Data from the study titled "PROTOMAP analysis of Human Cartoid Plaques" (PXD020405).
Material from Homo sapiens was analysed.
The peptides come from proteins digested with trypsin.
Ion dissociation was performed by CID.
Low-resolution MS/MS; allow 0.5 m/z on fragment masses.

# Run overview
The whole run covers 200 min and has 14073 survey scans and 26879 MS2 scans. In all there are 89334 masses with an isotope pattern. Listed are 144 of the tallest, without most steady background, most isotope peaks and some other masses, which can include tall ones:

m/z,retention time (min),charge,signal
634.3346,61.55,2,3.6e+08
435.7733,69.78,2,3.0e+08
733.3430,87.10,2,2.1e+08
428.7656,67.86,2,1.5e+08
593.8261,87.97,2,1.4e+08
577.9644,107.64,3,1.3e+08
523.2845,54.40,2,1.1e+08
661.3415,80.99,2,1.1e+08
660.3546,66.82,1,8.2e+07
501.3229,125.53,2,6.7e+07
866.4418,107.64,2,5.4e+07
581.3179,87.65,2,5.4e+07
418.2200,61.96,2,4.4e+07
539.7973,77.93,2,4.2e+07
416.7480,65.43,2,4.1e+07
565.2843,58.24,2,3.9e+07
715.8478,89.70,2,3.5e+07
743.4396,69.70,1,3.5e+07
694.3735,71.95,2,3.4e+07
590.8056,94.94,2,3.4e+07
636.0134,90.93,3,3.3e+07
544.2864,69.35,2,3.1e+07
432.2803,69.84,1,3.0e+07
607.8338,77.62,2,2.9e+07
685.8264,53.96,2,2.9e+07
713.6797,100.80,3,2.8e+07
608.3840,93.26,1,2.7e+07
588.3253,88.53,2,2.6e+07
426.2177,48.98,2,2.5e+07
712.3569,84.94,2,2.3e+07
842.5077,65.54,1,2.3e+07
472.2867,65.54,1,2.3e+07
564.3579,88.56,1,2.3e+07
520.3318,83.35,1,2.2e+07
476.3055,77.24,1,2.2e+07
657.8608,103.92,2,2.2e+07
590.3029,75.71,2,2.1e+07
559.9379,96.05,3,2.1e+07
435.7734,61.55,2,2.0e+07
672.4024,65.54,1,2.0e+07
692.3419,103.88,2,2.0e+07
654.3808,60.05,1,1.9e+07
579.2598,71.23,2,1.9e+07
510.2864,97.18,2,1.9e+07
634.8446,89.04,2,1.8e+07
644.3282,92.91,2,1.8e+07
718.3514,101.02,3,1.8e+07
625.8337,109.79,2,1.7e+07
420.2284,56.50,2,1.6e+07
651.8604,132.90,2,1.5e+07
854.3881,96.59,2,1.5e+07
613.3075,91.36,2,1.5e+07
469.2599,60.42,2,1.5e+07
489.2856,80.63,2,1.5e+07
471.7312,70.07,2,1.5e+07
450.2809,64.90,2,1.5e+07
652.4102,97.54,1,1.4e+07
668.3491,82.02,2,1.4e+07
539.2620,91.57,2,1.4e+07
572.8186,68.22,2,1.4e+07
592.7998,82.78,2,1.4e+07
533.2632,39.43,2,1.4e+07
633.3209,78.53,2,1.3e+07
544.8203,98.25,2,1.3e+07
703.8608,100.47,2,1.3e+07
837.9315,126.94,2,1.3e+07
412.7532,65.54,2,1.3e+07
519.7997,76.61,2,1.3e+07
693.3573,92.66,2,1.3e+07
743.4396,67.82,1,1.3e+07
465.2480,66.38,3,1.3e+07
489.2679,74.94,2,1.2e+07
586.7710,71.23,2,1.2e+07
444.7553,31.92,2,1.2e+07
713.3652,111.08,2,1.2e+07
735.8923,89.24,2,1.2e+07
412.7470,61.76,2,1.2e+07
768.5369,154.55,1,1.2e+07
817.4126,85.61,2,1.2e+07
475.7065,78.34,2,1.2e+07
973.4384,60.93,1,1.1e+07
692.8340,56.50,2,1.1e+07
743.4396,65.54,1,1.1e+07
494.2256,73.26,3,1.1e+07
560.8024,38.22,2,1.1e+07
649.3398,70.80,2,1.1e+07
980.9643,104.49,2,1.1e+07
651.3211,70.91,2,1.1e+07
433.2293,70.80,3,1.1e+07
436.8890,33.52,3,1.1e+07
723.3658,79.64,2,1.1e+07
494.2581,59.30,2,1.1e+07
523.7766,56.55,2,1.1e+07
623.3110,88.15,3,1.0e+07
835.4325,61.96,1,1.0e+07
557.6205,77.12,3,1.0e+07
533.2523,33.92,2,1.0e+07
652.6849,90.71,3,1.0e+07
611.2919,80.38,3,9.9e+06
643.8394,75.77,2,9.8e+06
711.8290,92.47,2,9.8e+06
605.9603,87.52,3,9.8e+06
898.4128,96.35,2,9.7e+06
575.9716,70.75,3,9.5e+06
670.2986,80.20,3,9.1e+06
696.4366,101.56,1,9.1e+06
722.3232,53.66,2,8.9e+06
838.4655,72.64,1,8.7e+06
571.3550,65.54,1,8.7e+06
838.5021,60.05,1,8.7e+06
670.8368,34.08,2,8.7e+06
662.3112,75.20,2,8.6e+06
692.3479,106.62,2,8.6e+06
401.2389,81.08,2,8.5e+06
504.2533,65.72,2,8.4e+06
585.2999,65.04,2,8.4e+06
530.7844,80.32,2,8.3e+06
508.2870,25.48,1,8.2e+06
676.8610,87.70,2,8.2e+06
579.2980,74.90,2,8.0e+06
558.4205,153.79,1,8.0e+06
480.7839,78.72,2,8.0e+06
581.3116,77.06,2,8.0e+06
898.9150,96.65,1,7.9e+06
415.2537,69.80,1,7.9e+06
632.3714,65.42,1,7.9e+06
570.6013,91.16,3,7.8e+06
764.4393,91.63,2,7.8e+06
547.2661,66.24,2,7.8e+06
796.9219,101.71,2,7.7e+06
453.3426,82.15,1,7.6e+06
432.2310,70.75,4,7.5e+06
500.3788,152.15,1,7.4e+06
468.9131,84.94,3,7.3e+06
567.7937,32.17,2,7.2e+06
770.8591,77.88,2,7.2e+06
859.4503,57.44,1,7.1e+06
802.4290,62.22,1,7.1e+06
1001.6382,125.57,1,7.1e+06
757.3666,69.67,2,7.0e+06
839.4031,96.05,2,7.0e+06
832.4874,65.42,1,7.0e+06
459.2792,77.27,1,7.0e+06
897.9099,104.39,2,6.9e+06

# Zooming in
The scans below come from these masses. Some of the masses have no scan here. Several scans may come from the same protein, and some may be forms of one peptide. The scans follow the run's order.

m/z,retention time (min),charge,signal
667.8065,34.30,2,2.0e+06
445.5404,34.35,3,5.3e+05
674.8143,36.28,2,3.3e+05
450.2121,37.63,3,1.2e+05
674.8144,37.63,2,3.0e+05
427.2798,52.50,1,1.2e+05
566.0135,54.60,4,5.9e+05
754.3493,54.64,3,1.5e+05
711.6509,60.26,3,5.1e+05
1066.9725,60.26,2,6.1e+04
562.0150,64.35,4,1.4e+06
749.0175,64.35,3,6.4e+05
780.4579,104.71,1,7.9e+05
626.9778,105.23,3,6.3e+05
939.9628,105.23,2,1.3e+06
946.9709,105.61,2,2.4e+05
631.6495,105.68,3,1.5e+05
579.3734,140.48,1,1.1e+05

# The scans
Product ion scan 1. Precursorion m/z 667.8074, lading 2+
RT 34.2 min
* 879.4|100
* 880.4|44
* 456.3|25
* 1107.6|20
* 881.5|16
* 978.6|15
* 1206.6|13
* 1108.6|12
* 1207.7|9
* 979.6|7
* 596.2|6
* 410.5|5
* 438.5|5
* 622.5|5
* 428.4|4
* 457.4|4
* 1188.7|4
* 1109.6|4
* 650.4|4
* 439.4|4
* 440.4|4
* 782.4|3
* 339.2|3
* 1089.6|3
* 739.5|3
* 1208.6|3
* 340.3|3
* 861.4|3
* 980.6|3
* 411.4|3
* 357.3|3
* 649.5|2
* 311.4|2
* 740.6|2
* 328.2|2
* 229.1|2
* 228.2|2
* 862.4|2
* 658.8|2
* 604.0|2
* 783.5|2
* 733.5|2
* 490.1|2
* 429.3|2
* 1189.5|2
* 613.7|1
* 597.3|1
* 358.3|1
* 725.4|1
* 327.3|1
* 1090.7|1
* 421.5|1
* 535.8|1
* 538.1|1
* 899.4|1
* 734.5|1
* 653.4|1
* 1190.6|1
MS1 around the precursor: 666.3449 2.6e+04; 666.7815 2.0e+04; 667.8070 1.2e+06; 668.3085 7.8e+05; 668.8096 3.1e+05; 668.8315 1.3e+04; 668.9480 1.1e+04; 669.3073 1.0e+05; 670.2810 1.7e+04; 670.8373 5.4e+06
Putative IDs:
1) KVEVPGEC[Carbamidomethyl]C[Carbamidomethyl]EK | near certain, 99%
Source protein: CCN family member 3 (CCN3, P48745)
What each peak is: 228.2 (b2), 339.2 (b3-H2O), 357.3 (b3), 428.4 (a4), 438.5 (b4-H2O), 456.3 (b4), 457.4 (b4 13C), 596.2 (y4), 597.3 (y4 13C), 739.5 (b7), 782.4 (y6), 783.5 (y6 13C), 861.4 (y7-H2O), 879.4 (y7), 880.4 (y7 13C), 978.6 (y8), 979.6 (y8 13C), 1089.6 (y9-H2O), 1090.7 (y9-H2O 13C), 1107.6 (y9), 1108.6 (y9 13C), 1206.6 (y10), 1207.7 (y10 13C)

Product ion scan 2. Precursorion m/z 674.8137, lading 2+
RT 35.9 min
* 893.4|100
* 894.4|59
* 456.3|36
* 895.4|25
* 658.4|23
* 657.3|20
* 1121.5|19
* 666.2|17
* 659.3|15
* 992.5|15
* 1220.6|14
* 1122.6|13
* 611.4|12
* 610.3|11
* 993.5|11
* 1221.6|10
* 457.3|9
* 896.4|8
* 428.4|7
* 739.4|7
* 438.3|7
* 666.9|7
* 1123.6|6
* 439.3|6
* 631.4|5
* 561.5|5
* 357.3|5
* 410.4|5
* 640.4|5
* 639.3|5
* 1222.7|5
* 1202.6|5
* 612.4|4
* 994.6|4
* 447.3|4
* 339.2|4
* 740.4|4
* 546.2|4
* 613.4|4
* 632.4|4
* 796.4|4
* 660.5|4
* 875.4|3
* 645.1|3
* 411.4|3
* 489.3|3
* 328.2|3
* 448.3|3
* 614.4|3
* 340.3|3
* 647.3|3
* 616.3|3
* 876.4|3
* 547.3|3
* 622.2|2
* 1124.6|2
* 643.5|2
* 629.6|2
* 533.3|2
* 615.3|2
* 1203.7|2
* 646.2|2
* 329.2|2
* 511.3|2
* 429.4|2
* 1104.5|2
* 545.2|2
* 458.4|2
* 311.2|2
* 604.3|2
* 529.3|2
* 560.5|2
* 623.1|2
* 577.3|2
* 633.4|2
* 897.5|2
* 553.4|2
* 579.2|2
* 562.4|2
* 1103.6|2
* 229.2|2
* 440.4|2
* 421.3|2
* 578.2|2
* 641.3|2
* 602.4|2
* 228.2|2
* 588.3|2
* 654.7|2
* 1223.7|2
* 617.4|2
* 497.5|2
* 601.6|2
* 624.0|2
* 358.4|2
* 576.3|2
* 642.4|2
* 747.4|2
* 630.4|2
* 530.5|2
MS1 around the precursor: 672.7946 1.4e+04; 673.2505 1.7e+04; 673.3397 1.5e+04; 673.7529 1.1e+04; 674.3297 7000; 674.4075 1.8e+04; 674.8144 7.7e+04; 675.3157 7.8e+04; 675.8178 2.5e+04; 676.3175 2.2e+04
Compared with scan 1, the neutral mass is about 14.01 Da heavier. The peaks in common include that scan's b3 and b4. Shifted by that mass: scan 1's y4 to 610.3, y6 to 796.4, y7 to 893.4, y8 to 992.5, y9 to 1121.5.
Putative IDs:
1) KVEVPGEC[Propionamide]C[Carbamidomethyl]EK | likely, 70%
Source protein: CCN family member 3 (CCN3, P48745), if the peptide is right
What each peak is: 339.2 (b3-H2O), 357.3 (b3), 358.4 (b3 13C), 428.4 (a4), 438.3 (b4-H2O), 447.3 (y7 2+), 456.3 (b4), 457.3 (b4 13C), 553.4 (b5), 610.3 (y4), 666.2 (p-H2O 2+), 796.4 (y6), 875.4 (y7-H2O), 893.4 (y7), 894.4 (y7 13C), 992.5 (y8), 993.5 (y8 13C), 1104.5 (y9-NH3), 1121.5 (y9), 1122.6 (y9 13C), 1220.6 (y10), 1221.6 (y10 13C)

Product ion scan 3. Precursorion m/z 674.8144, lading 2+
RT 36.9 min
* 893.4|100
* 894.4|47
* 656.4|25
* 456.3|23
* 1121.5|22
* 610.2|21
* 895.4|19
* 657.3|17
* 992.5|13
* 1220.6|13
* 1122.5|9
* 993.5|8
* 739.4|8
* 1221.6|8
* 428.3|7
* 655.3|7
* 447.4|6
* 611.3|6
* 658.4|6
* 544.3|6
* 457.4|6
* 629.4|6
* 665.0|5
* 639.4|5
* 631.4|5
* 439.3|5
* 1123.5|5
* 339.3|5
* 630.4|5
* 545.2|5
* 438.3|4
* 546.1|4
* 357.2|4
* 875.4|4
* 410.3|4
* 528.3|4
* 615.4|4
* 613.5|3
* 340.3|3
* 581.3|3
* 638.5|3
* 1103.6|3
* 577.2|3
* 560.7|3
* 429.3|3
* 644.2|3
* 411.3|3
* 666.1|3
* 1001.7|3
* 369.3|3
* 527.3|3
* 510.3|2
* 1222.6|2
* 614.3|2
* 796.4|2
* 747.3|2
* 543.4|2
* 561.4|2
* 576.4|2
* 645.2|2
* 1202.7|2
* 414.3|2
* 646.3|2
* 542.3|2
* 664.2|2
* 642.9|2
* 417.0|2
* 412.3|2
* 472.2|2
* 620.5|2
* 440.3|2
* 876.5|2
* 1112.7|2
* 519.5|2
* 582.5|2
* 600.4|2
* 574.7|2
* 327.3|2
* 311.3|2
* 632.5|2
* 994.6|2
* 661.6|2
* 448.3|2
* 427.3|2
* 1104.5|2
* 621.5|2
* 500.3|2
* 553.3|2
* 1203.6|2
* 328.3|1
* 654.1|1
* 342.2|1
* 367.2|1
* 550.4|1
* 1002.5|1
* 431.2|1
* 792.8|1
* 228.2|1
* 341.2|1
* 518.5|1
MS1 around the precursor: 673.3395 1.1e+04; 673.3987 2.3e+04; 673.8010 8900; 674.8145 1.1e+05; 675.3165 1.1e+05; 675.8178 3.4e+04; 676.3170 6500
Relative to scan 1, the neutral mass is about 14.01 Da heavier. Recurring here: that scan's b3, b4 and b7. Shifted by that mass: scan 1's y4 to 610.2, y6 to 796.4, y7 to 893.4, y8 to 992.5, y9 to 1121.5.
Putative IDs:
1) KVEVPGEC[Propionamide]C[Carbamidomethyl]EK | likely, 70%
Source protein: CCN family member 3 (CCN3, P48745), if the peptide is right
What each peak is: 339.3 (b3-H2O), 357.2 (b3), 428.3 (a4), 438.3 (b4-H2O), 439.3 (b4-NH3), 440.3 (b4-NH3 13C), 456.3 (b4), 457.4 (b4 13C), 610.2 (y4), 611.3 (y4 13C), 739.4 (b7), 796.4 (y6), 875.4 (y7-H2O), 893.4 (y7), 894.4 (y7 13C), 992.5 (y8), 993.5 (y8 13C), 1103.6 (y9-H2O), 1121.5 (y9), 1122.5 (y9 13C), 1220.6 (y10), 1221.6 (y10 13C)

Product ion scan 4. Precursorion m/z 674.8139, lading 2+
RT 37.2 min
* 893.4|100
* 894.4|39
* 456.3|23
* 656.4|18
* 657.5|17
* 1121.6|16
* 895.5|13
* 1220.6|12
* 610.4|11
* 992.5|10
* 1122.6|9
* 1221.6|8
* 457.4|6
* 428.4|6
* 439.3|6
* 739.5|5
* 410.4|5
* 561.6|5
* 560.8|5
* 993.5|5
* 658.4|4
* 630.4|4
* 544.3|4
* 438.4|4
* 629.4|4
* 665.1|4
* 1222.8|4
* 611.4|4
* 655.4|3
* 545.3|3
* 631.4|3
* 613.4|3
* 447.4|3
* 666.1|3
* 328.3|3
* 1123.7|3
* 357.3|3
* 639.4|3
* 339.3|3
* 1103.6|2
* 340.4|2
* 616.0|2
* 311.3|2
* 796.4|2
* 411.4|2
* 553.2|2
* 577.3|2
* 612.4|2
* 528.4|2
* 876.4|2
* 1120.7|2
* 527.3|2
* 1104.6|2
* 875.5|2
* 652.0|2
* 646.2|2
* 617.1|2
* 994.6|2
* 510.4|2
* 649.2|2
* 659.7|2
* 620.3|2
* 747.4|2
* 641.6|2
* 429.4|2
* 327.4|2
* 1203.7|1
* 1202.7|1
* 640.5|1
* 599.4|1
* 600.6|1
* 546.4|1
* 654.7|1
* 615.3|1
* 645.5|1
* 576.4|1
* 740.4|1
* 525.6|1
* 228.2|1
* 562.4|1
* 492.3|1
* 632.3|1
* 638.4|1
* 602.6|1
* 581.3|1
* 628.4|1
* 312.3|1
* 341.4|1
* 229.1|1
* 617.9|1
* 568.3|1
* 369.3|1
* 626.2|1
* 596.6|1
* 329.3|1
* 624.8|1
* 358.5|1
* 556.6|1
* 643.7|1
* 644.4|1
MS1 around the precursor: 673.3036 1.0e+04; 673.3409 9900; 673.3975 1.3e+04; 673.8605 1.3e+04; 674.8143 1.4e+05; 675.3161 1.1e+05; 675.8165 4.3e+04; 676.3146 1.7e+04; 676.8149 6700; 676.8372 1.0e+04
Putative IDs: no confident match

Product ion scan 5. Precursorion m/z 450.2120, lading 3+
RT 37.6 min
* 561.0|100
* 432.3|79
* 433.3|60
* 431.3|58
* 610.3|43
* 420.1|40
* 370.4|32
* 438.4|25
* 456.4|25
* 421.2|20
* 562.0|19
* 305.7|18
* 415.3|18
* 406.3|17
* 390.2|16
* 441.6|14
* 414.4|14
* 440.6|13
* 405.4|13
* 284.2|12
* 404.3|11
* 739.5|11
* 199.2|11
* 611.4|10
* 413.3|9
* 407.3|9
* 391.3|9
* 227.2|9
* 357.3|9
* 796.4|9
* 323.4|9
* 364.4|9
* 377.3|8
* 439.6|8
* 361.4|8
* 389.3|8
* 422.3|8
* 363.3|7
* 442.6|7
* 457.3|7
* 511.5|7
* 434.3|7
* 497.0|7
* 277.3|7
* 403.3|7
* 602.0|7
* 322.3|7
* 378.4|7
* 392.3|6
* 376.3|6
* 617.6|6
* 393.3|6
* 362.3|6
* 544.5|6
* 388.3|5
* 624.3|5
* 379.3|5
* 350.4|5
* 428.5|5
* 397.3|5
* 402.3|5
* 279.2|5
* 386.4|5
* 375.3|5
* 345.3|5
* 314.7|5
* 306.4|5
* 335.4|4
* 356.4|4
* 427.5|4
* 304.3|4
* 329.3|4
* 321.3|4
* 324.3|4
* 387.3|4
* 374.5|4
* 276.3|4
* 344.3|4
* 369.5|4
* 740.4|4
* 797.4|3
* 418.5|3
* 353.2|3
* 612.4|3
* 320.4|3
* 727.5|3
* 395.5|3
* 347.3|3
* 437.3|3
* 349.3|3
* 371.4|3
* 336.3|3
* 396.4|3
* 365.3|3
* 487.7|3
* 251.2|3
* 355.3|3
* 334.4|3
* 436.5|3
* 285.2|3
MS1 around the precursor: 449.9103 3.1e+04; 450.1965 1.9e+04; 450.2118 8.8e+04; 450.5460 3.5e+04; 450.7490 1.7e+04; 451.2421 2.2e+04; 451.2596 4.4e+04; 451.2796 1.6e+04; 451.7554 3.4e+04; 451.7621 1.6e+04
Putative IDs:
1) KVEVPGEC[Propionamide]C[Carbamidomethyl]EK | toss-up, 40%
Source protein: CCN family member 3 (CCN3, P48745), if the peptide is right
What each peak is: 276.3 (y2), 305.7 (b6 2+ or y4 2+), 329.3 (a3), 357.3 (b3), 361.4 (b7-H2O 2+ or y5-H2O 2+), 370.4 (y5 2+ or b7 2+), 438.4 (y7-H2O 2+ or b4-H2O), 456.4 (b4), 561.0 (y9 2+), 610.3 (y4), 611.4 (y4 13C), 739.5 (b7), 740.4 (b7 13C), 796.4 (y6), 797.4 (y6 13C)

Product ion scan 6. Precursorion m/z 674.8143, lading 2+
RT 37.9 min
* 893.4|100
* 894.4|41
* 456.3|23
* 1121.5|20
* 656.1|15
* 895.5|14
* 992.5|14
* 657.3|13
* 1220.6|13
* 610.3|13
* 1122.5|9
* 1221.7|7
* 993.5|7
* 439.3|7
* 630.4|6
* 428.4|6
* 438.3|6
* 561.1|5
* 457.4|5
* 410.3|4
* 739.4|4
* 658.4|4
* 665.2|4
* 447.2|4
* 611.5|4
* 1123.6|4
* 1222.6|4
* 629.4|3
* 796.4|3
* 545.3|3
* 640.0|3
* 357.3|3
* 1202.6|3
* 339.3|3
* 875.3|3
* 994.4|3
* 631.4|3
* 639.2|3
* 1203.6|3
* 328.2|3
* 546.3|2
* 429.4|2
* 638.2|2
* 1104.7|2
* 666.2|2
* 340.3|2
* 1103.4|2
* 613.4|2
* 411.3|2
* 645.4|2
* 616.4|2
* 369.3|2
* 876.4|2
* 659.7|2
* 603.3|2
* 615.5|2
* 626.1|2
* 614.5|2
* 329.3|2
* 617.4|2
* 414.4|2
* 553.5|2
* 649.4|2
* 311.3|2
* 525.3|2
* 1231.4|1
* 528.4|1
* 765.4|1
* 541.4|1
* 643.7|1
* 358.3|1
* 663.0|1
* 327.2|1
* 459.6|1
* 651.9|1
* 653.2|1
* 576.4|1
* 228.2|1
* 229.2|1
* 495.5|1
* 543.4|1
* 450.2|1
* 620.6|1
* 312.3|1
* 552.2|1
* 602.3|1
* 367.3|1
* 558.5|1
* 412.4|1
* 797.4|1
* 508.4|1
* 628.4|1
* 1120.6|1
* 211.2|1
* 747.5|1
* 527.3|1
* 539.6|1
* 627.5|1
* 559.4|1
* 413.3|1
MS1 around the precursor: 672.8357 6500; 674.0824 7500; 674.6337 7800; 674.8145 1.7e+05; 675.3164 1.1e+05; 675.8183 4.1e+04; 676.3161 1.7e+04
Against scan 1, this peptide measures about 14.01 Da heavier. Recurring here: scan 1's b3 and b4. Shifted by that mass: scan 1's y4 to 610.3, y6 to 796.4, y7 to 893.4, y8 to 992.5, y9 to 1121.5.
Putative IDs:
1) KVEVPGEC[Carbamidomethyl]C[Propionamide]EK | likely, 70%
Source protein: CCN family member 3 (CCN3, P48745), if the peptide is right
What each peak is: 339.3 (b3-H2O), 357.3 (b3), 428.4 (a4), 438.3 (b4-H2O), 439.3 (b4-NH3), 447.2 (y7 2+), 456.3 (b4), 457.4 (b4 13C), 610.3 (y4), 796.4 (y6), 797.4 (y6 13C), 875.3 (y7-H2O), 876.4 (y7-H2O 13C), 893.4 (y7), 894.4 (y7 13C), 992.5 (y8), 993.5 (y8 13C), 1103.4 (y9-H2O), 1121.5 (y9), 1122.5 (y9 13C), 1220.6 (y10), 1221.7 (y10 13C)

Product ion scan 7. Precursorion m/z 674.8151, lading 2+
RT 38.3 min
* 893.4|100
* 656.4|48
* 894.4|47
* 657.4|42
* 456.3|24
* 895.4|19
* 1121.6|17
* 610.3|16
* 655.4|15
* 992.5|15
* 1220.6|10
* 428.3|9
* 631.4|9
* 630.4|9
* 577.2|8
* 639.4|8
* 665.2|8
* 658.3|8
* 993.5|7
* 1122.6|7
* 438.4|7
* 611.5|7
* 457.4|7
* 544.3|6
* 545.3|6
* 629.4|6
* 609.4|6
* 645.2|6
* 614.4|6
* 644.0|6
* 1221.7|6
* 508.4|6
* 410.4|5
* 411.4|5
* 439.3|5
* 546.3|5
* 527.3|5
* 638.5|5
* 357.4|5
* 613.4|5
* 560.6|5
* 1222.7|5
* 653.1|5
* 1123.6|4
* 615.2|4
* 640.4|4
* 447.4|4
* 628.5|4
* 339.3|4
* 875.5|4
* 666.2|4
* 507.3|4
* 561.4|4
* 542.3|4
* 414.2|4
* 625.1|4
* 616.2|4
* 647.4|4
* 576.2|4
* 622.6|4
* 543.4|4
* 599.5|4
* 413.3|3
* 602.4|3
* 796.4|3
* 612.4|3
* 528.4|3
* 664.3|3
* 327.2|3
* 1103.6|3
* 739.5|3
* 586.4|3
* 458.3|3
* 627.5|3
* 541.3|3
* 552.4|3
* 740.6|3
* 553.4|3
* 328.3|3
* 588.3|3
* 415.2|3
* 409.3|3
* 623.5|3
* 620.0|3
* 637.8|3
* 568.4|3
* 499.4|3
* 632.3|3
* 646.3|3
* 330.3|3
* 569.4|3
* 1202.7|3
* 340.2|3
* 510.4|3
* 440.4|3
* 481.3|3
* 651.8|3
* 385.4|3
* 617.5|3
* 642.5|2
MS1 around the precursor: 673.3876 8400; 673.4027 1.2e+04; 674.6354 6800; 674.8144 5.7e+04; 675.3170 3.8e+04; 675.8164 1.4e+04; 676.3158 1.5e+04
Compared with scan 1, this peptide measures about 14.02 Da heavier. Shared peaks include scan 1's b3, b4 and b7. Moved by the same mass: scan 1's y4 to 610.3, y6 to 796.4, y7 to 893.4, y8 to 992.5, y9 to 1121.6.
Putative IDs:
1) KVEVPGEC[Carbamidomethyl]C[Propionamide]EK | likely, 70%
Source protein: CCN family member 3 (CCN3, P48745), if the peptide is right
What each peak is: 339.3 (b3-H2O), 357.4 (b3), 428.3 (a4), 438.4 (b4-H2O), 456.3 (b4), 457.4 (b4 13C), 610.3 (y4), 611.5 (y4 13C), 739.5 (b7), 796.4 (y6), 893.4 (y7), 894.4 (y7 13C), 992.5 (y8), 993.5 (y8 13C), 1103.6 (y9-H2O), 1121.6 (y9), 1122.6 (y9 13C), 1220.6 (y10), 1221.7 (y10 13C)

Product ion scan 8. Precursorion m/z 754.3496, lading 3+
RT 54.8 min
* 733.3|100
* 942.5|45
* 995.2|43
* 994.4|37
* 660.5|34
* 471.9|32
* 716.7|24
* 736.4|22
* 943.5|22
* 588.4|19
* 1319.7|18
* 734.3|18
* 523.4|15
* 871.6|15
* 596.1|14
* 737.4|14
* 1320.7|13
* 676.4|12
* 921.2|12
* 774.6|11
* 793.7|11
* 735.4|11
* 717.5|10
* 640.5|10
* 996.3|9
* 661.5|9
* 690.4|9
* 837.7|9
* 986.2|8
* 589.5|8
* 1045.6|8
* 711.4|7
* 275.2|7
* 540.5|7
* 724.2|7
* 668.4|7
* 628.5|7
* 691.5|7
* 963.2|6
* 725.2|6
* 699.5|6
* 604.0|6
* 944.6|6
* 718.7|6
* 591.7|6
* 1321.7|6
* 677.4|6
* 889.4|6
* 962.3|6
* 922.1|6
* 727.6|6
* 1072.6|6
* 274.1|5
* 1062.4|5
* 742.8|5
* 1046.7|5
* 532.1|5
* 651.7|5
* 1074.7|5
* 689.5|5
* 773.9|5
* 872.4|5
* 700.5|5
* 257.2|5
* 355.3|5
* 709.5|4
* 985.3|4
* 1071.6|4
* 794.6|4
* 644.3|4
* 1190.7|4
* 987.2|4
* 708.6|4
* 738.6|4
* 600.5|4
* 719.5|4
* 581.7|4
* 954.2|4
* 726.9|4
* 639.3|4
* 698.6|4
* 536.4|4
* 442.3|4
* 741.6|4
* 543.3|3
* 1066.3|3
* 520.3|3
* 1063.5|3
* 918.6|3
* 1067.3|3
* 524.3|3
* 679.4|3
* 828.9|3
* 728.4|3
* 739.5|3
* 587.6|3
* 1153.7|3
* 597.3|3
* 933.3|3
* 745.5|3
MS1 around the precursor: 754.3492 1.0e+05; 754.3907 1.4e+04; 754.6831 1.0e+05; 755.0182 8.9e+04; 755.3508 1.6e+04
Putative IDs:
1) LC[Carbamidomethyl]M[Oxidation]VRPC[Carbamidomethyl]EQEPEQPTDKK | near certain, 99%
Source protein: CCN family member 3 (CCN3, P48745)
What each peak is: 275.2 (y2), 471.9 (y8 2+), 520.3 (b4), 536.4 (y9 2+), 588.4 (y5), 589.5 (y5 13C), 596.1 (b9 2+), 600.5 (y10 2+), 660.5 (b10 2+), 676.4 (b5), 677.4 (b5 13C), 793.7 (y13 2+), 837.7 (b13 2+), 871.6 (y14 2+), 921.2 (y15 2+), 942.5 (y8), 943.5 (y8 13C), 994.4 (y16 2+ or b16 2+), 1062.4 (b8), 1063.5 (b8 13C), 1071.6 (y9), 1074.7 (y17 2+), 1190.7 (b9), 1319.7 (b10), 1320.7 (b10 13C)

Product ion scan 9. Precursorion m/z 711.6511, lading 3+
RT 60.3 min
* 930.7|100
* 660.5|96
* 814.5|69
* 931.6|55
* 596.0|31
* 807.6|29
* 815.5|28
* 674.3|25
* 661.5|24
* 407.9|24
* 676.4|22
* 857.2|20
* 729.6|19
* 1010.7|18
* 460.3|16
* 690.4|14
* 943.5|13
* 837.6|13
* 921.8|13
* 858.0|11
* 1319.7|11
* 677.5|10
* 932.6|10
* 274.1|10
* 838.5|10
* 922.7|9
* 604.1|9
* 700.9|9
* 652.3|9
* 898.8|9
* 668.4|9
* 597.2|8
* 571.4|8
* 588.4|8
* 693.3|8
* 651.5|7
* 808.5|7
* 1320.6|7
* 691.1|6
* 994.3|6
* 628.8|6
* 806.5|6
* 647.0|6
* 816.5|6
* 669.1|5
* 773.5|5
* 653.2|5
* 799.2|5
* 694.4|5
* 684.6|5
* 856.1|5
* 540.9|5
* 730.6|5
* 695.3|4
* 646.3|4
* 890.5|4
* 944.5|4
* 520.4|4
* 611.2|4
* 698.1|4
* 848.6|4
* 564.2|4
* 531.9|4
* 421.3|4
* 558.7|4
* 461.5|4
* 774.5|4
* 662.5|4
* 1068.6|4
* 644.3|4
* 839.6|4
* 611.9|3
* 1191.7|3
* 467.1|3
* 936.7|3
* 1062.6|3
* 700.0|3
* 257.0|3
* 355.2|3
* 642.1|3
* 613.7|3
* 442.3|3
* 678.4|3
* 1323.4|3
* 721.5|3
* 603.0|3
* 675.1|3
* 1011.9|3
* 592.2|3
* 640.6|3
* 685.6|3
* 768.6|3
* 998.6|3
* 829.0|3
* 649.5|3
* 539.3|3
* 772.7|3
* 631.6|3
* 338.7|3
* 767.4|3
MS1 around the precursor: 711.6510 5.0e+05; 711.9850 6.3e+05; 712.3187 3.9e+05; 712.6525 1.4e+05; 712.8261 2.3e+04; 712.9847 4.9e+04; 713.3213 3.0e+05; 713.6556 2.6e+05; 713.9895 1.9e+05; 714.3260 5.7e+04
Compared with scan 8, the neutral mass is about 128.10 Da lighter. Recurring here: that scan's b4, b5, b8, b9 2+, b10, b10 2+ and b13 2+. Moved by the same mass, divided by the ion's charge: scan 8's y5 to 460.3 (y4 here), y8 to 814.5 (y7 here), y8 2+ to 407.9 (y7 2+ here), y9 to 943.5 (y8 here), y13 2+ to 729.6 (y12 2+ here).
Putative IDs:
1) LC[Carbamidomethyl]M[Oxidation]VRPC[Carbamidomethyl]EQEPEQPTDK | near certain, 99%
Source protein: CCN family member 3 (CCN3, P48745)
What each peak is: 274.1 (b2), 407.9 (y7 2+), 421.3 (b3), 460.3 (y4), 520.4 (b4), 531.9 (b8 2+), 571.4 (y5-NH3), 588.4 (y5), 596.0 (b9 2+), 660.5 (b10 2+), 674.3 (y16 3+), 676.4 (b5), 677.5 (b5 13C), 729.6 (y12 2+), 807.6 (y13 2+), 814.5 (y7), 815.5 (y7 13C), 837.6 (b13 2+), 857.2 (y14 2+), 930.7 (y15 2+), 943.5 (y8), 944.5 (y8 13C), 1010.7 (y16 2+), 1062.6 (b8), 1319.7 (b10), 1320.6 (b10 13C)

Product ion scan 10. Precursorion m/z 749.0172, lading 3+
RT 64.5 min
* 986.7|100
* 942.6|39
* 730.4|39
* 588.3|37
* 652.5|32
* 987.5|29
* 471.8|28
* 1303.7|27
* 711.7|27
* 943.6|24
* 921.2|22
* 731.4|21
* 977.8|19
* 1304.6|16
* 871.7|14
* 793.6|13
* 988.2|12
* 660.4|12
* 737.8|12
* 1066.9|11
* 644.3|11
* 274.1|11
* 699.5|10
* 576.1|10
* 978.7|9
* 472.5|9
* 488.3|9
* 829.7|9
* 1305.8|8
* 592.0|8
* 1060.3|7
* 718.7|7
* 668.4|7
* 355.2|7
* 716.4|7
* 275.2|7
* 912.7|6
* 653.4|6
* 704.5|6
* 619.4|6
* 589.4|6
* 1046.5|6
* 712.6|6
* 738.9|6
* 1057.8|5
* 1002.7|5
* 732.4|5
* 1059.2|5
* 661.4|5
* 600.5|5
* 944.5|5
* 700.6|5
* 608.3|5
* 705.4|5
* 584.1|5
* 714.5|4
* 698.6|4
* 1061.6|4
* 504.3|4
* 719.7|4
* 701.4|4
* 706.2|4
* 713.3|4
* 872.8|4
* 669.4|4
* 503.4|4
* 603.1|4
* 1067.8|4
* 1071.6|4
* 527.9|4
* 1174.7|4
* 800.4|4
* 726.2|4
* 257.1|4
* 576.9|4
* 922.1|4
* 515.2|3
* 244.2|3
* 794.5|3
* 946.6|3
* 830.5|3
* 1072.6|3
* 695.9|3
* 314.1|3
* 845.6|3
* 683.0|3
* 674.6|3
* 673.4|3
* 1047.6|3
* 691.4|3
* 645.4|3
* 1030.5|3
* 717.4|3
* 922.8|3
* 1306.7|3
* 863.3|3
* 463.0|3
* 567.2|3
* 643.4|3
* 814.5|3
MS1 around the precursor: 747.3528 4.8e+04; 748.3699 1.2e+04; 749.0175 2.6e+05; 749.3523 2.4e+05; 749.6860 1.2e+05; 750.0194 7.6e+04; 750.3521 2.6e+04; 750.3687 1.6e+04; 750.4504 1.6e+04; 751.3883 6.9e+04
Against scan 8, this peptide measures about 16.00 Da lighter. The peaks in common include that scan's y5, y8, y8 2+, y9, y10 2+, y13 2+, y14 2+ and y15 2+. Moved by the same mass: scan 8's b4 to 504.3, b5 to 660.4, b8 to 1046.5, b9 to 1174.7, b10 to 1303.7.
Putative IDs:
1) LC[Carbamidomethyl]MVRPC[Carbamidomethyl]EQEPEQPTDKK | near certain, 99%
Source protein: CCN family member 3 (CCN3, P48745)
What each peak is: 274.1 (b2), 471.8 (y8 2+), 504.3 (b4), 588.3 (y5), 589.4 (y5 13C), 600.5 (y10 2+), 652.5 (b10 2+), 660.4 (b5), 661.4 (b5 13C), 699.5 (y6-NH3), 700.6 (y6-NH3 13C), 711.7 (y17 3+), 716.4 (y6), 717.4 (y6 13C), 793.6 (y13 2+), 829.7 (b13 2+), 845.6 (y7), 871.7 (y14 2+), 921.2 (y15 2+), 942.6 (y8), 943.6 (y8 13C), 986.7 (y16 2+), 1046.5 (b8), 1047.6 (b8 13C), 1066.9 (y17 2+), 1071.6 (y9), 1174.7 (b9), 1303.7 (b10), 1304.6 (b10 13C)

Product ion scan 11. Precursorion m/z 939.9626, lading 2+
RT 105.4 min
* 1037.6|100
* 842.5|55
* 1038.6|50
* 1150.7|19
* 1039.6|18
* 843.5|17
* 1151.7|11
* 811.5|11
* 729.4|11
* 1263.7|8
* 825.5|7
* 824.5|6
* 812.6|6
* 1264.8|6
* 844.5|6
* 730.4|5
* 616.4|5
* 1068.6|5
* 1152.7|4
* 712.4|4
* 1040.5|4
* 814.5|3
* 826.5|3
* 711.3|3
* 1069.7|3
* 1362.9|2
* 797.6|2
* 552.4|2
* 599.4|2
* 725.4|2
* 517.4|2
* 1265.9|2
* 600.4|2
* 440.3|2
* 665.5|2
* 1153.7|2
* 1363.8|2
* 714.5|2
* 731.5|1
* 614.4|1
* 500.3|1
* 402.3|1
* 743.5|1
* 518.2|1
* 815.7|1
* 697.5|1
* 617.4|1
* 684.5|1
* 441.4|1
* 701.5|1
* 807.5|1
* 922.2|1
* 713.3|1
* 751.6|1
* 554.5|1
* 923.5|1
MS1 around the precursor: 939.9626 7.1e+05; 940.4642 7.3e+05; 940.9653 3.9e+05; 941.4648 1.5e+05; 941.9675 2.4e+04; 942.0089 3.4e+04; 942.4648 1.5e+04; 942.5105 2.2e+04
Putative IDs:
1) C[Carbamidomethyl]QLDVLLPEPNC[Carbamidomethyl]PAPR | near certain, 99%
Source protein: CCN family member 3 (CCN3, P48745)
What each peak is: 440.3 (y4), 517.4 (b4), 599.4 (b5-NH3), 616.4 (b5), 617.4 (b5 13C), 711.3 (b6-H2O), 712.4 (b6-NH3), 713.3 (b6-NH3 13C), 729.4 (b6), 730.4 (b6 13C), 811.5 (y7), 812.6 (y7 13C), 814.5 (a7), 824.5 (b7-H2O), 825.5 (b7-NH3), 826.5 (b7-NH3 13C), 842.5 (b7), 843.5 (b7 13C), 1037.6 (y9), 1038.6 (y9 13C), 1068.6 (b9), 1069.7 (b9 13C), 1150.7 (y10), 1151.7 (y10 13C), 1263.7 (y11), 1264.8 (y11 13C), 1362.9 (y12), 1363.8 (y12 13C)

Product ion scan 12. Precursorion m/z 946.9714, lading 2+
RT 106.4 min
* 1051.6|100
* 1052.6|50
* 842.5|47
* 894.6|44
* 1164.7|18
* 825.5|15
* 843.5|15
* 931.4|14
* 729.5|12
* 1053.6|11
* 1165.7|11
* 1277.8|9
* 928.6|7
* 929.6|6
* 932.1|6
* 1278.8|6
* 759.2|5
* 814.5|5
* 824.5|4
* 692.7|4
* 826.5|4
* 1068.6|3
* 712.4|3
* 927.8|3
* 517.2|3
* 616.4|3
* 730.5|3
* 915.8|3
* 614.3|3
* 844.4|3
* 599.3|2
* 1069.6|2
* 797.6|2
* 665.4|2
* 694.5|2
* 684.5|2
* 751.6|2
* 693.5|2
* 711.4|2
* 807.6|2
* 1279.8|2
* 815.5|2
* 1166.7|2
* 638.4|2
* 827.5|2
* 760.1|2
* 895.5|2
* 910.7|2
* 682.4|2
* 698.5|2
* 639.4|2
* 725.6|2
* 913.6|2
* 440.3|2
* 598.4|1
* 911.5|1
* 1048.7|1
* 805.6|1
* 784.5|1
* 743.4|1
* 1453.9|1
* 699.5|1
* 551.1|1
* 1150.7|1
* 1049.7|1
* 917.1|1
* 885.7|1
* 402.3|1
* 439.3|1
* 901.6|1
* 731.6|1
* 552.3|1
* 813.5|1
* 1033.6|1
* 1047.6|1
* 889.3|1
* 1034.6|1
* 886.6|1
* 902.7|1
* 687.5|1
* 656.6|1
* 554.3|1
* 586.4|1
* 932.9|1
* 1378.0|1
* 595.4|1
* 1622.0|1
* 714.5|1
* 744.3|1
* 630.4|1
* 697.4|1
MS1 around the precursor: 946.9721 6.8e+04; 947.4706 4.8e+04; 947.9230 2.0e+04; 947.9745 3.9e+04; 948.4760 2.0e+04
Against scan 11, the neutral mass is about 14.02 Da heavier. Shared peaks include that scan's b4, b5, b6, b7 and b9. Moved by the same mass: that scan's y9 to 1051.6, y10 to 1164.7, y11 to 1277.8.
Putative IDs:
1) C[Carbamidomethyl]QLDVLLPEPNC[Propionamide]PAPR | very likely, 90%
Source protein: CCN family member 3 (CCN3, P48745)
What each peak is: 517.2 (b4), 599.3 (b5-NH3), 614.3 (y5), 616.4 (b5), 712.4 (b6-NH3), 729.5 (b6), 730.5 (b6 13C), 814.5 (a7), 824.5 (b7-H2O), 825.5 (y7 or b7-NH3), 842.5 (b7), 843.5 (b7 13C), 1051.6 (y9), 1052.6 (y9 13C), 1068.6 (b9), 1069.6 (b9 13C), 1164.7 (y10), 1277.8 (y11), 1278.8 (y11 13C)

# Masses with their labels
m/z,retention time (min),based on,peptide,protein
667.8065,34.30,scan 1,KVEVPGEC[Carbamidomethyl]C[Carbamidomethyl]EK,CCN3
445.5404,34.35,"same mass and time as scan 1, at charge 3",KVEVPGEC[Carbamidomethyl]C[Carbamidomethyl]EK,CCN3
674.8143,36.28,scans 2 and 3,KVEVPGEC[Propionamide]C[Carbamidomethyl]EK (uncertain),"CCN3, if the peptide is right"
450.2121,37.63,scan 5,KVEVPGEC[Propionamide]C[Carbamidomethyl]EK (only a guess),"CCN3, if the peptide is right"
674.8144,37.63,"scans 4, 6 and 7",KVEVPGEC[Carbamidomethyl]C[Propionamide]EK (uncertain),"CCN3, if the peptide is right"
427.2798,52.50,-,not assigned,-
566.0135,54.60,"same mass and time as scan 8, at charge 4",LC[Carbamidomethyl]M[Oxidation]VRPC[Carbamidomethyl]EQEPEQPTDKK,CCN3
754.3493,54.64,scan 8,LC[Carbamidomethyl]M[Oxidation]VRPC[Carbamidomethyl]EQEPEQPTDKK,CCN3
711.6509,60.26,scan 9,LC[Carbamidomethyl]M[Oxidation]VRPC[Carbamidomethyl]EQEPEQPTDK,CCN3
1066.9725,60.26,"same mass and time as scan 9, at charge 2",LC[Carbamidomethyl]M[Oxidation]VRPC[Carbamidomethyl]EQEPEQPTDK,CCN3
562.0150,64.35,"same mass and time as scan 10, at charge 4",LC[Carbamidomethyl]MVRPC[Carbamidomethyl]EQEPEQPTDKK,CCN3
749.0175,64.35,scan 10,LC[Carbamidomethyl]MVRPC[Carbamidomethyl]EQEPEQPTDKK,CCN3
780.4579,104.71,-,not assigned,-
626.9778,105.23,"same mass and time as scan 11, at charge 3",C[Carbamidomethyl]QLDVLLPEPNC[Carbamidomethyl]PAPR,CCN3
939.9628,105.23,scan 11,C[Carbamidomethyl]QLDVLLPEPNC[Carbamidomethyl]PAPR,CCN3
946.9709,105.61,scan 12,C[Carbamidomethyl]QLDVLLPEPNC[Propionamide]PAPR,CCN3
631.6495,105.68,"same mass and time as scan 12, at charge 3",C[Carbamidomethyl]QLDVLLPEPNC[Propionamide]PAPR,CCN3
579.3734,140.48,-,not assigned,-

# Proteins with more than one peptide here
- Scans 1, 8, 9, 10, 11 and 12: 4 peptides of CCN family member 3 (CCN3, P48745). These scans cover residues 144-170 and 243-260 of its 357 residues. Scans 2, 3, 5, 6 and 7 may belong here too.